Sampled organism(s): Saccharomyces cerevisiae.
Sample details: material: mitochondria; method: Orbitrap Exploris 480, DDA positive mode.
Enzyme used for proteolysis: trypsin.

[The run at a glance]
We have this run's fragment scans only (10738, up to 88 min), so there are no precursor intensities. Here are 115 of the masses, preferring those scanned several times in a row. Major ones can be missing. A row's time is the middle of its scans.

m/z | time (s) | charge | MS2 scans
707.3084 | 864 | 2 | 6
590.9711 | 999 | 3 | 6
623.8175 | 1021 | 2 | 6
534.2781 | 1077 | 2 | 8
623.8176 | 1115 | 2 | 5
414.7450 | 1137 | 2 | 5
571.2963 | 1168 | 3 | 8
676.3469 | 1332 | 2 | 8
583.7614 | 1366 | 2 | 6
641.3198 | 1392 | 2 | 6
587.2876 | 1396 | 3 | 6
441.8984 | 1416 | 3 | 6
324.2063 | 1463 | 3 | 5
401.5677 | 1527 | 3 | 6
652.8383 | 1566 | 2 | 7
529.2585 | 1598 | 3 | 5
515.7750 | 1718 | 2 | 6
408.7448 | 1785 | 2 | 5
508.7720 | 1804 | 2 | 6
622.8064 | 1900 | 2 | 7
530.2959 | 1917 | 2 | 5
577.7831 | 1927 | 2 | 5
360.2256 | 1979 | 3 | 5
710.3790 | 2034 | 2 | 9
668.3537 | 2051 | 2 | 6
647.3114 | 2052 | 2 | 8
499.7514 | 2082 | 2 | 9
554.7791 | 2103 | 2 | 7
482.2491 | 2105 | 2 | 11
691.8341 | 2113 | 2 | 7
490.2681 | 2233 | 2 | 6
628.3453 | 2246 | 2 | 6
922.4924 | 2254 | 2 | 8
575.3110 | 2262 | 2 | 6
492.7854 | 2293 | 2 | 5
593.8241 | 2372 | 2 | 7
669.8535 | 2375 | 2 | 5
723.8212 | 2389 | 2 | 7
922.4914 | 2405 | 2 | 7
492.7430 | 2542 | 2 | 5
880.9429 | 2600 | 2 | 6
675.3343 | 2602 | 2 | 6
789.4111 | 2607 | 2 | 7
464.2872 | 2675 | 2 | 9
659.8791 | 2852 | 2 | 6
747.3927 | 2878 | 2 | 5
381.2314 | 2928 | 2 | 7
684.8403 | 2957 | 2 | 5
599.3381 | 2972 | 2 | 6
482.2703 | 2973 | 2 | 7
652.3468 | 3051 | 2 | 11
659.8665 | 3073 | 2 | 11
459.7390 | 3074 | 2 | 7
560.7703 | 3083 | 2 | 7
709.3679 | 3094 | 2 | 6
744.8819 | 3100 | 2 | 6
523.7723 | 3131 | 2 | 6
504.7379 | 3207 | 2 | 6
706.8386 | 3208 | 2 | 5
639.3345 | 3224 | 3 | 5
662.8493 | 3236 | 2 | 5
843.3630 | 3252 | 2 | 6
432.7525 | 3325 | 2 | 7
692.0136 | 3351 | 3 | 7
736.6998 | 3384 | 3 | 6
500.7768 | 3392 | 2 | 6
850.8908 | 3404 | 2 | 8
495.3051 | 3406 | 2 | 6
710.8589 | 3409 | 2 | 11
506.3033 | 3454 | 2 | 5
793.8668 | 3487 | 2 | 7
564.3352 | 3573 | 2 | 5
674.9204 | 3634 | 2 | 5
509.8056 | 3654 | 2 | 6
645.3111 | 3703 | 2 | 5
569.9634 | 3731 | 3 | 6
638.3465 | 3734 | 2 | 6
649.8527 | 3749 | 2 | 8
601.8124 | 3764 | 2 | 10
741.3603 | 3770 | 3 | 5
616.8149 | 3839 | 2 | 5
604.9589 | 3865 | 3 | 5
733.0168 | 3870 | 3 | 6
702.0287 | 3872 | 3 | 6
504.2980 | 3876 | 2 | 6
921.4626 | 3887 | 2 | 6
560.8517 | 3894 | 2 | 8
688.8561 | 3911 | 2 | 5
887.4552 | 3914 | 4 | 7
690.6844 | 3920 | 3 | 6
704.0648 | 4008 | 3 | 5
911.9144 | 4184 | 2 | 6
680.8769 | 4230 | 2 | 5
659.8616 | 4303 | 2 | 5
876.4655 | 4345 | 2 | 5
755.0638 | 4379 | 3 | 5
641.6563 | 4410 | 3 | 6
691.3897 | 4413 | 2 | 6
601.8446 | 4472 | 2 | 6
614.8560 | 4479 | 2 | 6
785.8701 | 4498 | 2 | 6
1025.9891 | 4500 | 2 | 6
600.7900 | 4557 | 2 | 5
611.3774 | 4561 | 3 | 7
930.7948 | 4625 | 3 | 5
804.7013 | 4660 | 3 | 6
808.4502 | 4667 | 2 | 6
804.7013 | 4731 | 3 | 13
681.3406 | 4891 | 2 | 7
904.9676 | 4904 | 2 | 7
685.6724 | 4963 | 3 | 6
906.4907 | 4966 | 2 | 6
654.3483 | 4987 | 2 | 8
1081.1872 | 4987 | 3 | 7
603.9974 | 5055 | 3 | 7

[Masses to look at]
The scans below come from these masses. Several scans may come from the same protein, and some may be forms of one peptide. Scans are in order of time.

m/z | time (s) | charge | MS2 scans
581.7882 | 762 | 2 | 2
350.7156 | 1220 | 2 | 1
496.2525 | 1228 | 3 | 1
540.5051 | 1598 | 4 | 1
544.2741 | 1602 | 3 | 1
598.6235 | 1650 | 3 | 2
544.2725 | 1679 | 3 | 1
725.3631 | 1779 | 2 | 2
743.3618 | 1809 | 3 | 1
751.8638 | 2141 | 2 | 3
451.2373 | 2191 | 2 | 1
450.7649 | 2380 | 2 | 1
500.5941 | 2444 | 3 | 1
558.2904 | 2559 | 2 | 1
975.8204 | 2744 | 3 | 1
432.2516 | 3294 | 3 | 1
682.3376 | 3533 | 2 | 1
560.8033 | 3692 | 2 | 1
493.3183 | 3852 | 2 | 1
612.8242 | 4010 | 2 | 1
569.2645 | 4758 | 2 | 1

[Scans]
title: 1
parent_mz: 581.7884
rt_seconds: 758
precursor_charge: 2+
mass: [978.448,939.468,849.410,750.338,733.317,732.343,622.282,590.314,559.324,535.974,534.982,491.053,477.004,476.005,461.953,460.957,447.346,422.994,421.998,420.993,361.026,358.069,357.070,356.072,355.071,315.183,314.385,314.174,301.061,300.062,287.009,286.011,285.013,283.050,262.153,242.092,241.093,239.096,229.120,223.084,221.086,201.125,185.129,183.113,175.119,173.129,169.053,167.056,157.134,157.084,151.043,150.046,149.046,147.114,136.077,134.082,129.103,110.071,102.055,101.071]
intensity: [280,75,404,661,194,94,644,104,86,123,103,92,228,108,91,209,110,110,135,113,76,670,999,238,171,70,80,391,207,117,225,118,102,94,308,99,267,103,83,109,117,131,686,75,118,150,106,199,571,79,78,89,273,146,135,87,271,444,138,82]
Plausible peptides:
1) ALESSYHLDK [fairly high]
From: DNA repair and recombination protein RAD26 (RAD26, P40352)
Peak identities:
102.055	imm. E
110.071	imm. H
129.103	y1-H2O
136.077	imm. Y
147.114	y1
157.134	a2
185.129	b2
314.174	b3
849.410	y7
978.448	y8

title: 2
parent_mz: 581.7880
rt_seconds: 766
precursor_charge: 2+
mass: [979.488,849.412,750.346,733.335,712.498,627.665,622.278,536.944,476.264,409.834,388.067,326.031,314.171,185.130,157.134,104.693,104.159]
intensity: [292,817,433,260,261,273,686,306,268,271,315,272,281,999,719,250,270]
The same precursor as scan 1 and at about the same time. Recurring here: scan 1's b2, b3 and y7.
Plausible peptides:
1) ALESSYHLDK [low]
From: DNA repair and recombination protein RAD26 (RAD26, P40352), if the peptide is right
Peak identities:
157.134	a2
185.130	b2
314.171	b3
849.412	y7

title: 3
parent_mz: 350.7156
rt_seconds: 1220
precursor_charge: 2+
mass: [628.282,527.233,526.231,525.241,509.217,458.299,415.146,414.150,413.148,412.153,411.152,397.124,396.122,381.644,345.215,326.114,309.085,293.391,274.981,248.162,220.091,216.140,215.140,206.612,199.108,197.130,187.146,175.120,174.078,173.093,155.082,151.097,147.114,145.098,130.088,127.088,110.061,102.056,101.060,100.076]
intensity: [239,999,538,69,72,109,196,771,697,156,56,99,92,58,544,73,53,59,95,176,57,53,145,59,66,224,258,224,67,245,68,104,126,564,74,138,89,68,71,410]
Plausible peptides:
1) VAAGRAR [low]
From: Protein LSO1 (LSO1, Q3E827), if the peptide is right
Peak identities:
175.120	y1

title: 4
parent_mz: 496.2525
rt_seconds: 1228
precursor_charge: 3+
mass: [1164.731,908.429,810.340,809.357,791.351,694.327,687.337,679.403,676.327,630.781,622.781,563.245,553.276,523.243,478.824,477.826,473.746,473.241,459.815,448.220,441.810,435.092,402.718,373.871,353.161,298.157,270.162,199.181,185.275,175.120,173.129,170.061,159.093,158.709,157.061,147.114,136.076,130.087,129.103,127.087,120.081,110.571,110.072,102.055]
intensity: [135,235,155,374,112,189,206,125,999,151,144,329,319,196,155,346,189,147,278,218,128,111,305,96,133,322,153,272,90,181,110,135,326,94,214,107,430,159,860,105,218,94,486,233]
Plausible peptides:
1) IITNHVDSFGNNR [high]
From: Serine/threonine-protein kinase VPS15 (VPS15, P22219)
Peak identities:
110.072	imm. H
120.081	imm. F
175.120	y1
199.181	a2
353.161	internal TNH
523.243	y9(2+)
630.781	y11(2+)
676.327	y6-H2O
687.337	y12(2+)
694.327	y6
791.351	y7-H2O
809.357	y7
908.429	y8

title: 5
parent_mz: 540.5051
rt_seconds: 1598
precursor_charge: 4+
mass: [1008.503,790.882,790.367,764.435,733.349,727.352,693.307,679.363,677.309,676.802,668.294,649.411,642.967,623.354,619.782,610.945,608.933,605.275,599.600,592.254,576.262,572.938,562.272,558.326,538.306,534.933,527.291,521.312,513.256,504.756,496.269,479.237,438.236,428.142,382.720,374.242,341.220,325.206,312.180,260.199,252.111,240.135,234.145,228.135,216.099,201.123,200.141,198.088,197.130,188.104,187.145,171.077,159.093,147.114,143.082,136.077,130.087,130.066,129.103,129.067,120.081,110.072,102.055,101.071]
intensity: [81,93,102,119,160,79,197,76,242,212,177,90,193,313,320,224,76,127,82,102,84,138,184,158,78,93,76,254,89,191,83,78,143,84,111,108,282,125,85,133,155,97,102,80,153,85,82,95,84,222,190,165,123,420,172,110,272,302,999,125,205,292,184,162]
Plausible peptides:
1) NTINHNLNDDDEDKFNLK [high]
From: Protein PAR32 (PAR32, Q12515)
Peak identities:
102.055	imm. E
110.072	imm. H
120.081	imm. F
129.103	y1-H2O
130.087	y1-NH3
147.114	y1
188.104	a2
198.088	b2-H2O
200.141	internal IN-CO
216.099	b2
228.135	internal IN
252.111	internal NH
260.199	y2
325.206	y5(2+)
374.242	y3
382.720	y6(2+)
438.236	y7-H2O(2+)
479.237	internal INHN
504.756	y8(2+)
521.312	y4
562.272	y9(2+)
572.938	y14(3+)
576.262	b10(2+)
610.945	y15(3+)
619.782	y10(2+)
649.411	y5
668.294	y11-NH3(2+)
676.802	y11(2+)
677.309	b6-NH3
733.349	y12(2+)
764.435	y6
790.367	y13(2+)
1008.503	y8

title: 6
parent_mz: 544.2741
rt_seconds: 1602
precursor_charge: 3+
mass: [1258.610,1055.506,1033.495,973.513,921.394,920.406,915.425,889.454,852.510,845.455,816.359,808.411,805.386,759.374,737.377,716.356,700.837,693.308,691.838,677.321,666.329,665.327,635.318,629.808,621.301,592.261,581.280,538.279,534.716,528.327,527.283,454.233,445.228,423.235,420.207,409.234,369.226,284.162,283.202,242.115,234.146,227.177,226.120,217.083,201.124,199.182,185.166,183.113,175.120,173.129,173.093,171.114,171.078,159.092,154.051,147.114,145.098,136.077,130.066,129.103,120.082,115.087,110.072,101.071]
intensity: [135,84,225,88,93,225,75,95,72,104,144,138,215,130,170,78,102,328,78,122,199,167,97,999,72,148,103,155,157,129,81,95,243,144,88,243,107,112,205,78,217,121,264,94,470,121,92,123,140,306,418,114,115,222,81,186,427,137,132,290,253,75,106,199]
Plausible peptides:
1) ISTAPQLDQC[Methylthio]PQRK [high]
From: Small ribosomal subunit protein uS12m (MRPS12, P53732)
Peak identities:
101.071	imm. Q
129.103	y1-H2O
147.114	y1
173.129	a2
183.113	b2-H2O
201.124	b2
284.162	b3-H2O
454.233	internal PQLD
528.327	y4
581.280	y9(2+)
621.301	y10-NH3(2+)
629.808	y10(2+)
665.327	y11(2+)
677.321	y5
759.374	y13(2+)
805.386	y6
920.406	y7
1033.495	y8
1258.610	y10

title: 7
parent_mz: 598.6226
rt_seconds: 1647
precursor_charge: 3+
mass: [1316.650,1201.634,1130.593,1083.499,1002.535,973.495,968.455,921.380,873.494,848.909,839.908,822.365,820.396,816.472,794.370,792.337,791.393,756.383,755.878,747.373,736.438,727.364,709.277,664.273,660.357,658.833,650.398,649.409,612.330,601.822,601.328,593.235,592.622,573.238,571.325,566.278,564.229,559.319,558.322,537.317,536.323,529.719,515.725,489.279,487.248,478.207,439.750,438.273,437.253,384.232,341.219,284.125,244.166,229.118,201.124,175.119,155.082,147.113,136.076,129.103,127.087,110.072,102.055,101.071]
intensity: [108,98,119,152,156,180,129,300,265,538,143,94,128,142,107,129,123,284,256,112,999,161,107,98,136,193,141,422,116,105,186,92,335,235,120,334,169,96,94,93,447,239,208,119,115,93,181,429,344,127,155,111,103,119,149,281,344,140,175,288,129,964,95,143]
Plausible peptides:
1) PGEGHDAQEHSIVYVR [high]
From: Small ribosomal subunit protein uS12m (MRPS12, P53732)
Peak identities:
101.071	imm. Q
102.055	imm. E
110.072	imm. H
127.087	a2
136.076	imm. Y
155.082	b2
175.119	y1
201.124	internal SI
284.125	b3
437.253	y3
478.207	b5
529.719	b10(2+)
536.323	y4
564.229	b11-H2O(2+)
566.278	y15(3+)
573.238	b11(2+)
592.622	precursor-H2O(3+)
593.235	b6
601.328	y10(2+)
649.409	y5
658.833	y11(2+)
664.273	b7
727.364	y12(2+)
736.438	y6
747.373	y13-NH3(2+)
755.878	y13(2+)
756.383	y13(2+) 13C
792.337	b8
820.396	y14(2+)
839.908	y15-H2O(2+)
848.909	y15(2+)
873.494	y7
921.380	b9
1002.535	y8
1130.593	y9
1201.634	y10
1316.650	y11

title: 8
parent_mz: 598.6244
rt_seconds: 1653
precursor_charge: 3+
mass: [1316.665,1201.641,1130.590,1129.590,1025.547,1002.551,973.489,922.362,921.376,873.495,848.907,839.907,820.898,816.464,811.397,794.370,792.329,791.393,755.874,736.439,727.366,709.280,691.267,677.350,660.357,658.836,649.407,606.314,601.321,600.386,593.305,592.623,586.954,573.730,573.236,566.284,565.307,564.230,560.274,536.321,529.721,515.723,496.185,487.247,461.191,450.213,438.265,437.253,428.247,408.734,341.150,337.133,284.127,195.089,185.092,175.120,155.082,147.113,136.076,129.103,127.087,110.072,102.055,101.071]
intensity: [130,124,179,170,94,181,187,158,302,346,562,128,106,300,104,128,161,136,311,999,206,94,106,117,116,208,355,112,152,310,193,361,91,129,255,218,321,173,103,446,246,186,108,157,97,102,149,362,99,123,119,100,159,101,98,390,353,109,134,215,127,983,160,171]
The same precursor as scan 7 and at about the same time. Shared peaks include scan 7's y9, y10, y10(2+), y11, y11(2+), y12(2+), y13(2+) and y15(2+).
Plausible peptides:
1) PGEGHDAQEHSIVYVR [high]
From: Small ribosomal subunit protein uS12m (MRPS12, P53732)
Peak identities:
101.071	imm. Q
102.055	imm. E
110.072	imm. H
127.087	a2
136.076	imm. Y
155.082	b2
175.120	y1
195.089	internal GH
284.127	b3
341.150	b4
428.247	y7-H2O(2+)
437.253	y3
461.191	b9(2+)
529.721	b10(2+)
536.321	y4
564.230	b11-H2O(2+)
573.236	b11(2+)
592.623	precursor-H2O(3+)
601.321	y10(2+)
649.407	y5
658.836	y11(2+)
727.366	y12(2+)
736.439	y6
755.874	y13(2+)
792.329	b8
811.397	y14-H2O(2+)
839.907	y15-H2O(2+)
848.907	y15(2+)
873.495	y7
921.376	b9
1002.551	y8
1130.590	y9
1201.641	y10
1316.665	y11

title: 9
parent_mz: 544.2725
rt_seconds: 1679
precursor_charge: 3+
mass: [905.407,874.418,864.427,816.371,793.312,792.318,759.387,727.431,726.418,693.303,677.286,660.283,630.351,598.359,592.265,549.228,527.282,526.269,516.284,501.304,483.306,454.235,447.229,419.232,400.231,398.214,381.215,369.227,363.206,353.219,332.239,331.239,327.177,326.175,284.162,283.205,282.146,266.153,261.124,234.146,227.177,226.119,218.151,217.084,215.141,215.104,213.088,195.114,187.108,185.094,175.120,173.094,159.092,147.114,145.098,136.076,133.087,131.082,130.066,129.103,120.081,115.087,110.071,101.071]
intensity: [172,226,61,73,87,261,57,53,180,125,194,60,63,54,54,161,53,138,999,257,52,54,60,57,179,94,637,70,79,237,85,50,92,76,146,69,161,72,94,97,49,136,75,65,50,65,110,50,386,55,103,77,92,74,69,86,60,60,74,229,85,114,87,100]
Plausible peptides:
1) KISTAPQLDQC[Methylthio]PQR [high]
From: Small ribosomal subunit protein uS12m (MRPS12, P53732)
Peak identities:
101.071	imm. Q
175.120	y1
400.231	y3
501.304	b5
549.228	y4
592.265	y10-H2O(2+)
598.359	b6
677.286	y5
726.418	b7
792.318	y6
905.407	y7

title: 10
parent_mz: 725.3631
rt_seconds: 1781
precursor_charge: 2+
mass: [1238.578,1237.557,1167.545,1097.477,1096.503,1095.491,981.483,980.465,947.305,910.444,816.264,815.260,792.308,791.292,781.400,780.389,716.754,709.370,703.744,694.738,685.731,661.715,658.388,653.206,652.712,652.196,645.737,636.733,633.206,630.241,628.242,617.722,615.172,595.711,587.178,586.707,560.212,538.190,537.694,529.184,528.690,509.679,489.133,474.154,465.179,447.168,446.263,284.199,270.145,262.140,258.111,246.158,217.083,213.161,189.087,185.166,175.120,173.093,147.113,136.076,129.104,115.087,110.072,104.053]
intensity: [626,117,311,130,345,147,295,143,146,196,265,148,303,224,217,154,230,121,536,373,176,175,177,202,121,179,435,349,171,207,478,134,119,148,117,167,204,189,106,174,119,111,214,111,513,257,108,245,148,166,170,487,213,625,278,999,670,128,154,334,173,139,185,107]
Plausible peptides:
1) LVAADAEGNYAIDK [high]
From: Peroxisomal membrane protein LPX1 (LPX1, Q12405)
Peak identities:
129.104	y1-H2O
136.076	imm. Y
147.113	y1
185.166	a2
213.161	b2
258.111	internal AAD
262.140	y2
284.199	b3
446.263	y4
780.389	y7
980.465	y9
1095.491	y10
1237.557	y12

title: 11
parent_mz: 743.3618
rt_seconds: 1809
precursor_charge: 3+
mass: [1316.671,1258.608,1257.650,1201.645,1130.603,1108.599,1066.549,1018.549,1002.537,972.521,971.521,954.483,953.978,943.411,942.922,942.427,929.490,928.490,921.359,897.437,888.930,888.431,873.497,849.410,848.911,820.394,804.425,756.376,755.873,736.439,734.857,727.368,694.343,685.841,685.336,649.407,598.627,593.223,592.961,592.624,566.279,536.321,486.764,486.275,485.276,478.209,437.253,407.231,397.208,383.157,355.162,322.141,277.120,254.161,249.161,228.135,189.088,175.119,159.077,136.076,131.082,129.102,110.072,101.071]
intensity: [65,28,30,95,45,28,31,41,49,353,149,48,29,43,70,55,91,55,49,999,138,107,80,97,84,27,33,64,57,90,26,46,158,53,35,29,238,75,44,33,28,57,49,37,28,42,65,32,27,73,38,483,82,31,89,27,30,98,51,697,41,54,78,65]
Relative to scan 8, the neutral mass is about 434.21 Da heavier. Recurring here: that scan's y7, y8, y9, y10, y11, y12(2+), y13(2+) and y15(2+).
Plausible peptides:
1) SAYIPGEGHDAQEHSIVYVR [high]
From: Small ribosomal subunit protein uS12m (MRPS12, P53732)
Peak identities:
101.071	imm. Q
110.072	imm. H
131.082	a2
136.076	imm. Y
159.077	b2
175.119	y1
322.141	b3
397.208	internal IPGE
437.253	y3
478.209	internal PGEGH
536.321	y4
649.407	y5
727.368	y12(2+)
736.439	y6
755.873	y13(2+)
756.376	y13(2+) 13C
820.394	y14(2+)
848.911	y15(2+)
849.410	y15(2+) 13C
873.497	y7
888.431	y16-H2O(2+)
888.930	y16-NH3(2+)
897.437	y16(2+)
953.978	y17(2+)
954.483	y17(2+) 13C
1002.537	y8
1130.603	y9
1201.645	y10
1316.671	y11

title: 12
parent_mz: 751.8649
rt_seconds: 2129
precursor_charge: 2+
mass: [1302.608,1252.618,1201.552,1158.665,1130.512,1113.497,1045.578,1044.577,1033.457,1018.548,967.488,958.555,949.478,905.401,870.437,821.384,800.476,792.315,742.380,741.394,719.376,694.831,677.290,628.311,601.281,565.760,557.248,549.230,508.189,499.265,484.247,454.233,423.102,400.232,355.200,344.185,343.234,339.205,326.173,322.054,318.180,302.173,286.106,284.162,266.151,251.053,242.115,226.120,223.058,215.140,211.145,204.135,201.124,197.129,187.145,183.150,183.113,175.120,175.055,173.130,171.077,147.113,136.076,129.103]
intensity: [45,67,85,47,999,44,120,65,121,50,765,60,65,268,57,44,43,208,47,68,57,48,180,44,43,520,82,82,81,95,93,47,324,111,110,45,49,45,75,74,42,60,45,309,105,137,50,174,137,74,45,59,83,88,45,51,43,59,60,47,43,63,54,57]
Relative to scan 9, the neutral mass is about 128.08 Da lighter. The peaks in common include scan 9's y1, y3, y4, y5, y6 and y7.
Plausible peptides:
1) ISTAPQLDQC[Methylthio]PQR [fairly high]
From: Small ribosomal subunit protein uS12m (MRPS12, P53732)
Peak identities:
173.130	a2
175.120	y1
183.113	b2-H2O
201.124	b2
226.120	internal PQ
284.162	b3-H2O
302.173	b3
339.205	internal PQL
355.200	b4-H2O
400.232	y3
454.233	internal PQLD
549.230	y4
557.248	y9-NH3(2+)
565.760	y9(2+)
601.281	y10(2+)
677.290	y5
792.315	y6
905.401	y7
1033.457	y8
1113.497	y9-NH3
1130.512	y9
1201.552	y10
1302.608	y11

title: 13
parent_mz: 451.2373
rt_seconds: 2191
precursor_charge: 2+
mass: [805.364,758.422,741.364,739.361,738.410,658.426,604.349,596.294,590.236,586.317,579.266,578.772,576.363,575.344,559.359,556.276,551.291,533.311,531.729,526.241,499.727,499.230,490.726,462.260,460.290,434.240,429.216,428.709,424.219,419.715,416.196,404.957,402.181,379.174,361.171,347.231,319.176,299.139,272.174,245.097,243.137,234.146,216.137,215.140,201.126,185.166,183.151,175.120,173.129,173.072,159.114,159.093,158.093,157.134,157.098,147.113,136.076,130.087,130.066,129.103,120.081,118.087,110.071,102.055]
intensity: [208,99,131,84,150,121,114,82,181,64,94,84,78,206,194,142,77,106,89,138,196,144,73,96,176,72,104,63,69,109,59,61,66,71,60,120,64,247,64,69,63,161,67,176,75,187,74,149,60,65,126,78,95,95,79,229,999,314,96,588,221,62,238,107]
Plausible peptides:
1) YYIDISK [high]
From: Serine/threonine-protein kinase VPS15 (VPS15, P22219)
Peak identities:
129.103	y1-H2O
130.087	y1-NH3
136.076	imm. Y
147.113	y1
216.137	y2-H2O
234.146	y2
299.139	a2
347.231	y3
462.260	y4
575.344	y5
738.410	y6

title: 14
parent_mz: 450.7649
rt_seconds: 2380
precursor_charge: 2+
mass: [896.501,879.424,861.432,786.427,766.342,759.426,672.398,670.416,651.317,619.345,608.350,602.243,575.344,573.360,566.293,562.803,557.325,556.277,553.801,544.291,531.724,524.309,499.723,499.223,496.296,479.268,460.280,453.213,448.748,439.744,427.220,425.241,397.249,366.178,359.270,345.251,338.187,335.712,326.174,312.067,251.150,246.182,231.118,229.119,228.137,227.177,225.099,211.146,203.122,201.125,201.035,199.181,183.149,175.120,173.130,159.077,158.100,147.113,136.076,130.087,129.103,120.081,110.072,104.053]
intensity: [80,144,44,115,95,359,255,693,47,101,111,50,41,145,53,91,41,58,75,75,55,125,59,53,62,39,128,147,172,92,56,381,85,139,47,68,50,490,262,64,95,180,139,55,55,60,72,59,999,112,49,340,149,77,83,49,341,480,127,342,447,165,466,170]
Plausible peptides:
1) MVPIDVVK [high]
From: Mitochondrial phosphate carrier protein (MIR1, P23641)
Peak identities:
104.053	imm. M
129.103	y1-H2O
130.087	y1-NH3
147.113	y1
203.122	a2
231.118	b2
246.182	y2
326.174	internal PID
335.712	y6(2+)
345.251	y3
425.241	internal VPID
460.280	y4
524.309	internal PIDVV
556.277	b5
573.360	y5
670.416	y6

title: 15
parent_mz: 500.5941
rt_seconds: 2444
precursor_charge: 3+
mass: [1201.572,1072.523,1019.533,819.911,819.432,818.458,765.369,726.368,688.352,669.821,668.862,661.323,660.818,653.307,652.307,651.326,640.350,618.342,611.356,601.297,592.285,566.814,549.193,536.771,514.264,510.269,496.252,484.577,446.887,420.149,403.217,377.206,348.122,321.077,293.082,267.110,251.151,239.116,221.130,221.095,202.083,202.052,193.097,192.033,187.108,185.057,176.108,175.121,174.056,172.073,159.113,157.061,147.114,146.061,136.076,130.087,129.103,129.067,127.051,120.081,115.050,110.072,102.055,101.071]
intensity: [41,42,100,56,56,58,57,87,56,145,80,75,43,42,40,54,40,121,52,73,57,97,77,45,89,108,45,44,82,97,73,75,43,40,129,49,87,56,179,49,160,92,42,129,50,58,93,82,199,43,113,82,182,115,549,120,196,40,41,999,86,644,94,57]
Plausible peptides:
1) YGFLSNSISKPMR [high]
From: Uncharacterized protein YMR130W (YMR130W, Q04223)
Peak identities:
120.081	imm. F
136.076	imm. Y
175.121	y1
193.097	a2
221.095	b2
403.217	y3
510.269	y9(2+)
566.814	y10(2+)
618.342	y5
640.350	y11(2+)
668.862	y12(2+)
818.458	y7
1019.533	y9

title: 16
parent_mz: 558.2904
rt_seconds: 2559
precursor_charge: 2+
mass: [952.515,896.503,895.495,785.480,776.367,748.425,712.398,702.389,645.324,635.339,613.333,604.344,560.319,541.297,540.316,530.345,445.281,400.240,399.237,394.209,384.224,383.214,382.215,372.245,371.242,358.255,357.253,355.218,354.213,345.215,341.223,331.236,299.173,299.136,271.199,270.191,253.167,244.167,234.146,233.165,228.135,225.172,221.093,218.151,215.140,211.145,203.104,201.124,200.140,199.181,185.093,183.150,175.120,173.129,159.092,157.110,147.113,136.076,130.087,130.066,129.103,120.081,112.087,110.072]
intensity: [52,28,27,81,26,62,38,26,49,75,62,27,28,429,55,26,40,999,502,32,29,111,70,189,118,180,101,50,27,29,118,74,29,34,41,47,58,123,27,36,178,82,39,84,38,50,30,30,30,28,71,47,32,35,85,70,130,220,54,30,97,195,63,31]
Relative to scan 15, the neutral mass is about 384.19 Da lighter. Recurring here: that scan's b2. Shifted by that mass: scan 15's y5 to 234.146 (y2 here), y9 to 635.339 (y6 here).
Plausible peptides:
1) YGFLSNSISK [fairly high]
From: Uncharacterized protein YMR130W (YMR130W, Q04223)
Peak identities:
120.081	imm. F
129.103	y1-H2O
130.087	y1-NH3
136.076	imm. Y
147.113	y1
221.093	b2
234.146	y2
635.339	y6
748.425	y7
895.495	y8
896.503	y8 13C
952.515	y9

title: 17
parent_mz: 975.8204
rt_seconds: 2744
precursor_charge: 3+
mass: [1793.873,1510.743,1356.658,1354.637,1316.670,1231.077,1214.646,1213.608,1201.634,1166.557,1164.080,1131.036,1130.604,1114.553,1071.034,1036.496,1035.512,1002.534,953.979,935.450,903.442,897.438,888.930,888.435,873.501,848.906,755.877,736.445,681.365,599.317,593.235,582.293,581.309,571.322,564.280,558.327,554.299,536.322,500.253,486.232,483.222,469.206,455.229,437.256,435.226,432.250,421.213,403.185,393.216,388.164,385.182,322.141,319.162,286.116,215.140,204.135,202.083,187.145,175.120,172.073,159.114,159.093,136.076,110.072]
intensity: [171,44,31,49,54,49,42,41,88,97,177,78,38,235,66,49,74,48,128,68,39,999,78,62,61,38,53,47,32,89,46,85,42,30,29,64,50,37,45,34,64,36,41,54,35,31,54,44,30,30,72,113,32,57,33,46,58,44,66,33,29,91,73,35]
Compared with scan 11, the neutral mass is about 697.38 Da heavier. Shared peaks include that scan's y8, y9, y10, y11, y13(2+), y15(2+), y16(2+) and y17(2+).
Plausible peptides:
1) LTNGNVVSAYIPGEGHDAQEHSIVYVR [high]
From: Small ribosomal subunit protein uS12m (MRPS12, P53732)
Peak identities:
110.072	imm. H
136.076	imm. Y
172.073	internal NG
175.120	y1
187.145	a2
215.140	b2
286.116	internal NGN
322.141	internal SAY
421.213	internal VSAY
435.226	internal SAYI
437.256	y3
483.222	b5-NH3
500.253	b5
536.322	y4
571.322	a6
581.309	b6-H2O
582.293	b6-NH3
593.235	internal PGEGHD
599.317	b6
681.365	b7-NH3
736.445	y6
755.877	y13(2+)
848.906	y15(2+)
873.501	y7
888.435	y16-H2O(2+)
888.930	y16-NH3(2+)
897.438	y16(2+)
953.979	y17(2+)
1002.534	y8
1035.512	y18(2+)
1071.034	y19(2+)
1114.553	y20(2+)
1130.604	y9
1164.080	y21(2+)
1201.634	y10
1213.608	y22(2+)
1316.670	y11
1510.743	y13
1793.873	y16

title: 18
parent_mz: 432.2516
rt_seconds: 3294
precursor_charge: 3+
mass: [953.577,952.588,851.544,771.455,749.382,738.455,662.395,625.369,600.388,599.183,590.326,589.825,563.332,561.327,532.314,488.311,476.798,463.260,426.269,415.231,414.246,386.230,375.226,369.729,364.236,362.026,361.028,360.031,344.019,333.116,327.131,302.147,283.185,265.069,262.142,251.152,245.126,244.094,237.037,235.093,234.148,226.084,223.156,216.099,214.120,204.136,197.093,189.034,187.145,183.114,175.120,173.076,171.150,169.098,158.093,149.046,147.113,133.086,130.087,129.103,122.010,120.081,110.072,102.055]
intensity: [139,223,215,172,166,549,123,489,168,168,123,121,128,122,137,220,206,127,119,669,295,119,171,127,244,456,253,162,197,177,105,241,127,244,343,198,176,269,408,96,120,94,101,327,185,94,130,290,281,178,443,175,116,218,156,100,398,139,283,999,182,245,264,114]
Plausible peptides:
1) VNETILHLLDK [high]
From: Protein FMP27, mitochondrial (FMP27, Q06179)
Peak identities:
102.055	imm. E
110.072	imm. H
129.103	y1-H2O
130.087	y1-NH3
147.113	y1
197.093	b2-NH3
214.120	b2
262.142	y2
364.236	internal ILH
369.729	y6(2+)
375.226	y3
426.269	y7(2+)
476.798	y8(2+)
488.311	y4
532.314	y9-H2O(2+)
589.825	y10-NH3(2+)
590.326	y10-NH3(2+) 13C
625.369	y5
738.455	y6
851.544	y7
952.588	y8

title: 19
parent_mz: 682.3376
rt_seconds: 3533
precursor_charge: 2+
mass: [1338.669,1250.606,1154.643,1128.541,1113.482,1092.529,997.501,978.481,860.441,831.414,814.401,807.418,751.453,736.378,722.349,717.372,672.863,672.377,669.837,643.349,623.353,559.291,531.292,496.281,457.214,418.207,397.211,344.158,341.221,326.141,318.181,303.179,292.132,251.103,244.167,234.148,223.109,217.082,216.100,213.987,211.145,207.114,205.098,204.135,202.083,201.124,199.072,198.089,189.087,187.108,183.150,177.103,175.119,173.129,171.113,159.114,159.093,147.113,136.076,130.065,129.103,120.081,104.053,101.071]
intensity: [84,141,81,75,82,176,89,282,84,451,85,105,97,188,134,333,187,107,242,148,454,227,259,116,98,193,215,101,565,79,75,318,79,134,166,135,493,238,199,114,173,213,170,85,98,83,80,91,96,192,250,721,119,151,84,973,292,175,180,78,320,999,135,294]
Plausible peptides:
1) LGTNFNWIDGAR [fairly high]
From: Peroxisomal membrane protein LPX1 (LPX1, Q12405)
Peak identities:
120.081	imm. F
159.093	imm. W
171.113	b2
175.119	y1
244.167	a3
303.179	y3
418.207	y4
531.292	y5
717.372	y6
831.414	y7
978.481	y8
1092.529	y9
1250.606	y11

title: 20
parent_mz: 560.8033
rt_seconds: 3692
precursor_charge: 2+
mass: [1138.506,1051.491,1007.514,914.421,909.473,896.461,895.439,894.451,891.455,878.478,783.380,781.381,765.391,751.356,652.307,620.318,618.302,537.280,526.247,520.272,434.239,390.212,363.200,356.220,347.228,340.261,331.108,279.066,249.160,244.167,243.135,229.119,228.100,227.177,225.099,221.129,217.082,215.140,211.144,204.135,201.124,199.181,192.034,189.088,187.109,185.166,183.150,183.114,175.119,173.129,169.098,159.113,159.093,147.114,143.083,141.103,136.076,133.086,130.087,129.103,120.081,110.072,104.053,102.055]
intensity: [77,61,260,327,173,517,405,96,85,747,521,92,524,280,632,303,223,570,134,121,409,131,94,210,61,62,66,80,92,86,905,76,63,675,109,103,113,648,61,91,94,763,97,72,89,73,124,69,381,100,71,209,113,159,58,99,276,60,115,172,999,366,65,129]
Plausible peptides:
1) IELLDFGASR [fairly high]
2) LELDEAKFR [very low]
Another sequence also explains some of the peaks.
From: Atypical kinase COQ8, mitochondrial (COQ8, P27697)
Peak identities for the leading candidate:
102.055	imm. E
120.081	imm. F
175.119	y1
215.140	a2
243.135	b2
356.220	b3
390.212	y4
537.280	y5
652.307	y6
765.391	y7
878.478	y8
1007.514	y9

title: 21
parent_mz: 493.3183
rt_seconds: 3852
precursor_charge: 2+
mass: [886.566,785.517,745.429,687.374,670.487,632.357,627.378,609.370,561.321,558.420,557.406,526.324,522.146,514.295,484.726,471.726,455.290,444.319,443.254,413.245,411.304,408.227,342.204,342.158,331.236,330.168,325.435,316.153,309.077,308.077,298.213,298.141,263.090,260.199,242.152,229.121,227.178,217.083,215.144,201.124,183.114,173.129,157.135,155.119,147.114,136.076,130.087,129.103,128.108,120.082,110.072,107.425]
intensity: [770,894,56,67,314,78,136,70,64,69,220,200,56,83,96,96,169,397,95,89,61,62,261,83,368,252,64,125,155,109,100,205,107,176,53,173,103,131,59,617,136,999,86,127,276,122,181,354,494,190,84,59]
Plausible peptides:
1) VTDLLLALK [high]
From: Protein FMP27, mitochondrial (FMP27, Q06179)
Peak identities:
129.103	y1-H2O
130.087	y1-NH3
147.114	y1
173.129	a2
183.114	b2-H2O
201.124	b2
217.083	internal TD
227.178	internal LL
229.121	internal DL
260.199	y2
298.141	b3-H2O
298.213	internal LLA
316.153	b3
330.168	internal TDL
331.236	y3
342.204	internal DLL
443.254	internal TDLL
444.319	y4
455.290	internal DLLL
557.406	y5
670.487	y6
785.517	y7
886.566	y8

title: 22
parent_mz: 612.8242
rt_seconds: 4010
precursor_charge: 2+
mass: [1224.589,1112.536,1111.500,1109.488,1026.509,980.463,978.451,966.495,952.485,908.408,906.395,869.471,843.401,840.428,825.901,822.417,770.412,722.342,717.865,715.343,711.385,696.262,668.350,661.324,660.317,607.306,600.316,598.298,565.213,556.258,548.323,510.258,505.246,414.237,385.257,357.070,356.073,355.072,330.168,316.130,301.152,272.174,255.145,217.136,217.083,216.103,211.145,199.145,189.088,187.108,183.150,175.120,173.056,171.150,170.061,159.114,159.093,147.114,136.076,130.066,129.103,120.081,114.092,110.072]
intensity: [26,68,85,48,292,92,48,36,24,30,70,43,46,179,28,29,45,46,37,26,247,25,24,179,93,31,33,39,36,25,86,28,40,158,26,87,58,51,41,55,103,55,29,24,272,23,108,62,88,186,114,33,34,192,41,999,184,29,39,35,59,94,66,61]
Plausible peptides:
1) VVWEYYLPR [high]
From: Peroxisomal membrane protein LPX1 (LPX1, Q12405)
Peak identities:
136.076	imm. Y
159.093	imm. W
171.150	a2
175.120	y1
199.145	b2
255.145	y2-NH3
272.174	y2
385.257	y3
505.246	y7-NH3(2+)
548.323	y4
711.385	y5
822.417	y6-H2O
840.428	y6
1026.509	y7

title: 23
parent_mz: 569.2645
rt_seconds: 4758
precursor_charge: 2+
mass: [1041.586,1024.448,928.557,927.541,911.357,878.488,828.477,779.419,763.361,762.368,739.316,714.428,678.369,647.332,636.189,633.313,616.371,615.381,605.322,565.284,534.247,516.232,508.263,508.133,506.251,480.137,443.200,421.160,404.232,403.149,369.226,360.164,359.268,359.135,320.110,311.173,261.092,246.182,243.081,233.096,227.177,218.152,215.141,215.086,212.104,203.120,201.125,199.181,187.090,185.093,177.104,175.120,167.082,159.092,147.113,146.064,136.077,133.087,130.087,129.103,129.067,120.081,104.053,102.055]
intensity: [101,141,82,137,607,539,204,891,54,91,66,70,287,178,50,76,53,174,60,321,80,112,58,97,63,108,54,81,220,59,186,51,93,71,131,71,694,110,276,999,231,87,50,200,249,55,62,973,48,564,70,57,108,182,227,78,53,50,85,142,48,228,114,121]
Plausible peptides:
1) LLC[Methylthio]DGWWAK [high]
From: Delta(14)-sterol reductase ERG24 (ERG24, P32462)
Peak identities:
129.103	y1-H2O
130.087	y1-NH3
147.113	y1
159.092	imm. W
199.181	a2
201.125	y2-NH3
218.152	y2
227.177	b2
359.135	internal DGW
404.232	y3
508.133	internal C[Methylthio]DGW
647.332	y5
762.368	y6
911.357	y7
1024.448	y8

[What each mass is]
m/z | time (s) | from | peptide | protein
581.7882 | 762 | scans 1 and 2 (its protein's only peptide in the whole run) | ALESSYHLDK | RAD26 (rests on one peptide)
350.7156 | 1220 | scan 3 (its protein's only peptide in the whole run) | VAAGRAR (uncertain) | LSO1, if the peptide is right (rests on one peptide)
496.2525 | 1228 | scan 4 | IITNHVDSFGNNR | VPS15
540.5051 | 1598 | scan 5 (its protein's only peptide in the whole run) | NTINHNLNDDDEDKFNLK | PAR32 (rests on one peptide)
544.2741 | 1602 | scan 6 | ISTAPQLDQC[Methylthio]PQRK | MRPS12
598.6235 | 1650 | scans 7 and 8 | PGEGHDAQEHSIVYVR | MRPS12
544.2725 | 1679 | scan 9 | KISTAPQLDQC[Methylthio]PQR | MRPS12
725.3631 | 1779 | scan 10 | LVAADAEGNYAIDK | LPX1
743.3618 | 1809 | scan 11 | SAYIPGEGHDAQEHSIVYVR | MRPS12
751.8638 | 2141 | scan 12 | ISTAPQLDQC[Methylthio]PQR | MRPS12
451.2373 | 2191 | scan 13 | YYIDISK | VPS15
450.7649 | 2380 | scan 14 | MVPIDVVK | MIR1
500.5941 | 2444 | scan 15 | YGFLSNSISKPMR | YMR130W
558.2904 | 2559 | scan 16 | YGFLSNSISK | YMR130W
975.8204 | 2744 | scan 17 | LTNGNVVSAYIPGEGHDAQEHSIVYVR | MRPS12
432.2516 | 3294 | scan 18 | VNETILHLLDK | FMP27
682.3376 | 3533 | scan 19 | LGTNFNWIDGAR | LPX1
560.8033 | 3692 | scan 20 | IELLDFGASR | COQ8
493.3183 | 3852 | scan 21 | VTDLLLALK | FMP27
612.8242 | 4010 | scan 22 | VVWEYYLPR | LPX1
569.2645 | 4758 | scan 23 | LLC[Methylthio]DGWWAK | ERG24

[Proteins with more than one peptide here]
- Scans 4 and 13: 2 peptides of Serine/threonine-protein kinase VPS15 (VPS15, P22219). These scans cover residues 695-701 and 789-801 of its 1454 residues.
- Scans 6, 7, 8, 9, 11, 12 and 17: 6 peptides of Small ribosomal subunit protein uS12m (MRPS12, P53732). These scans cover residues 45-59 and 85-111 of its 153 residues.
- Scans 10, 19 and 22: 3 peptides of Peroxisomal membrane protein LPX1 (LPX1, Q12405). These scans cover residues 66-88 and 108-119 of its 387 residues.
- Scans 15 and 16: 2 peptides of Uncharacterized protein YMR130W (YMR130W, Q04223). These scans cover residues 242-254 of its 302 residues.
- Scans 18 and 21: 2 peptides of Protein FMP27, mitochondrial (FMP27, Q06179). These scans cover residues 2347-2357 and 2569-2577 of its 2628 residues.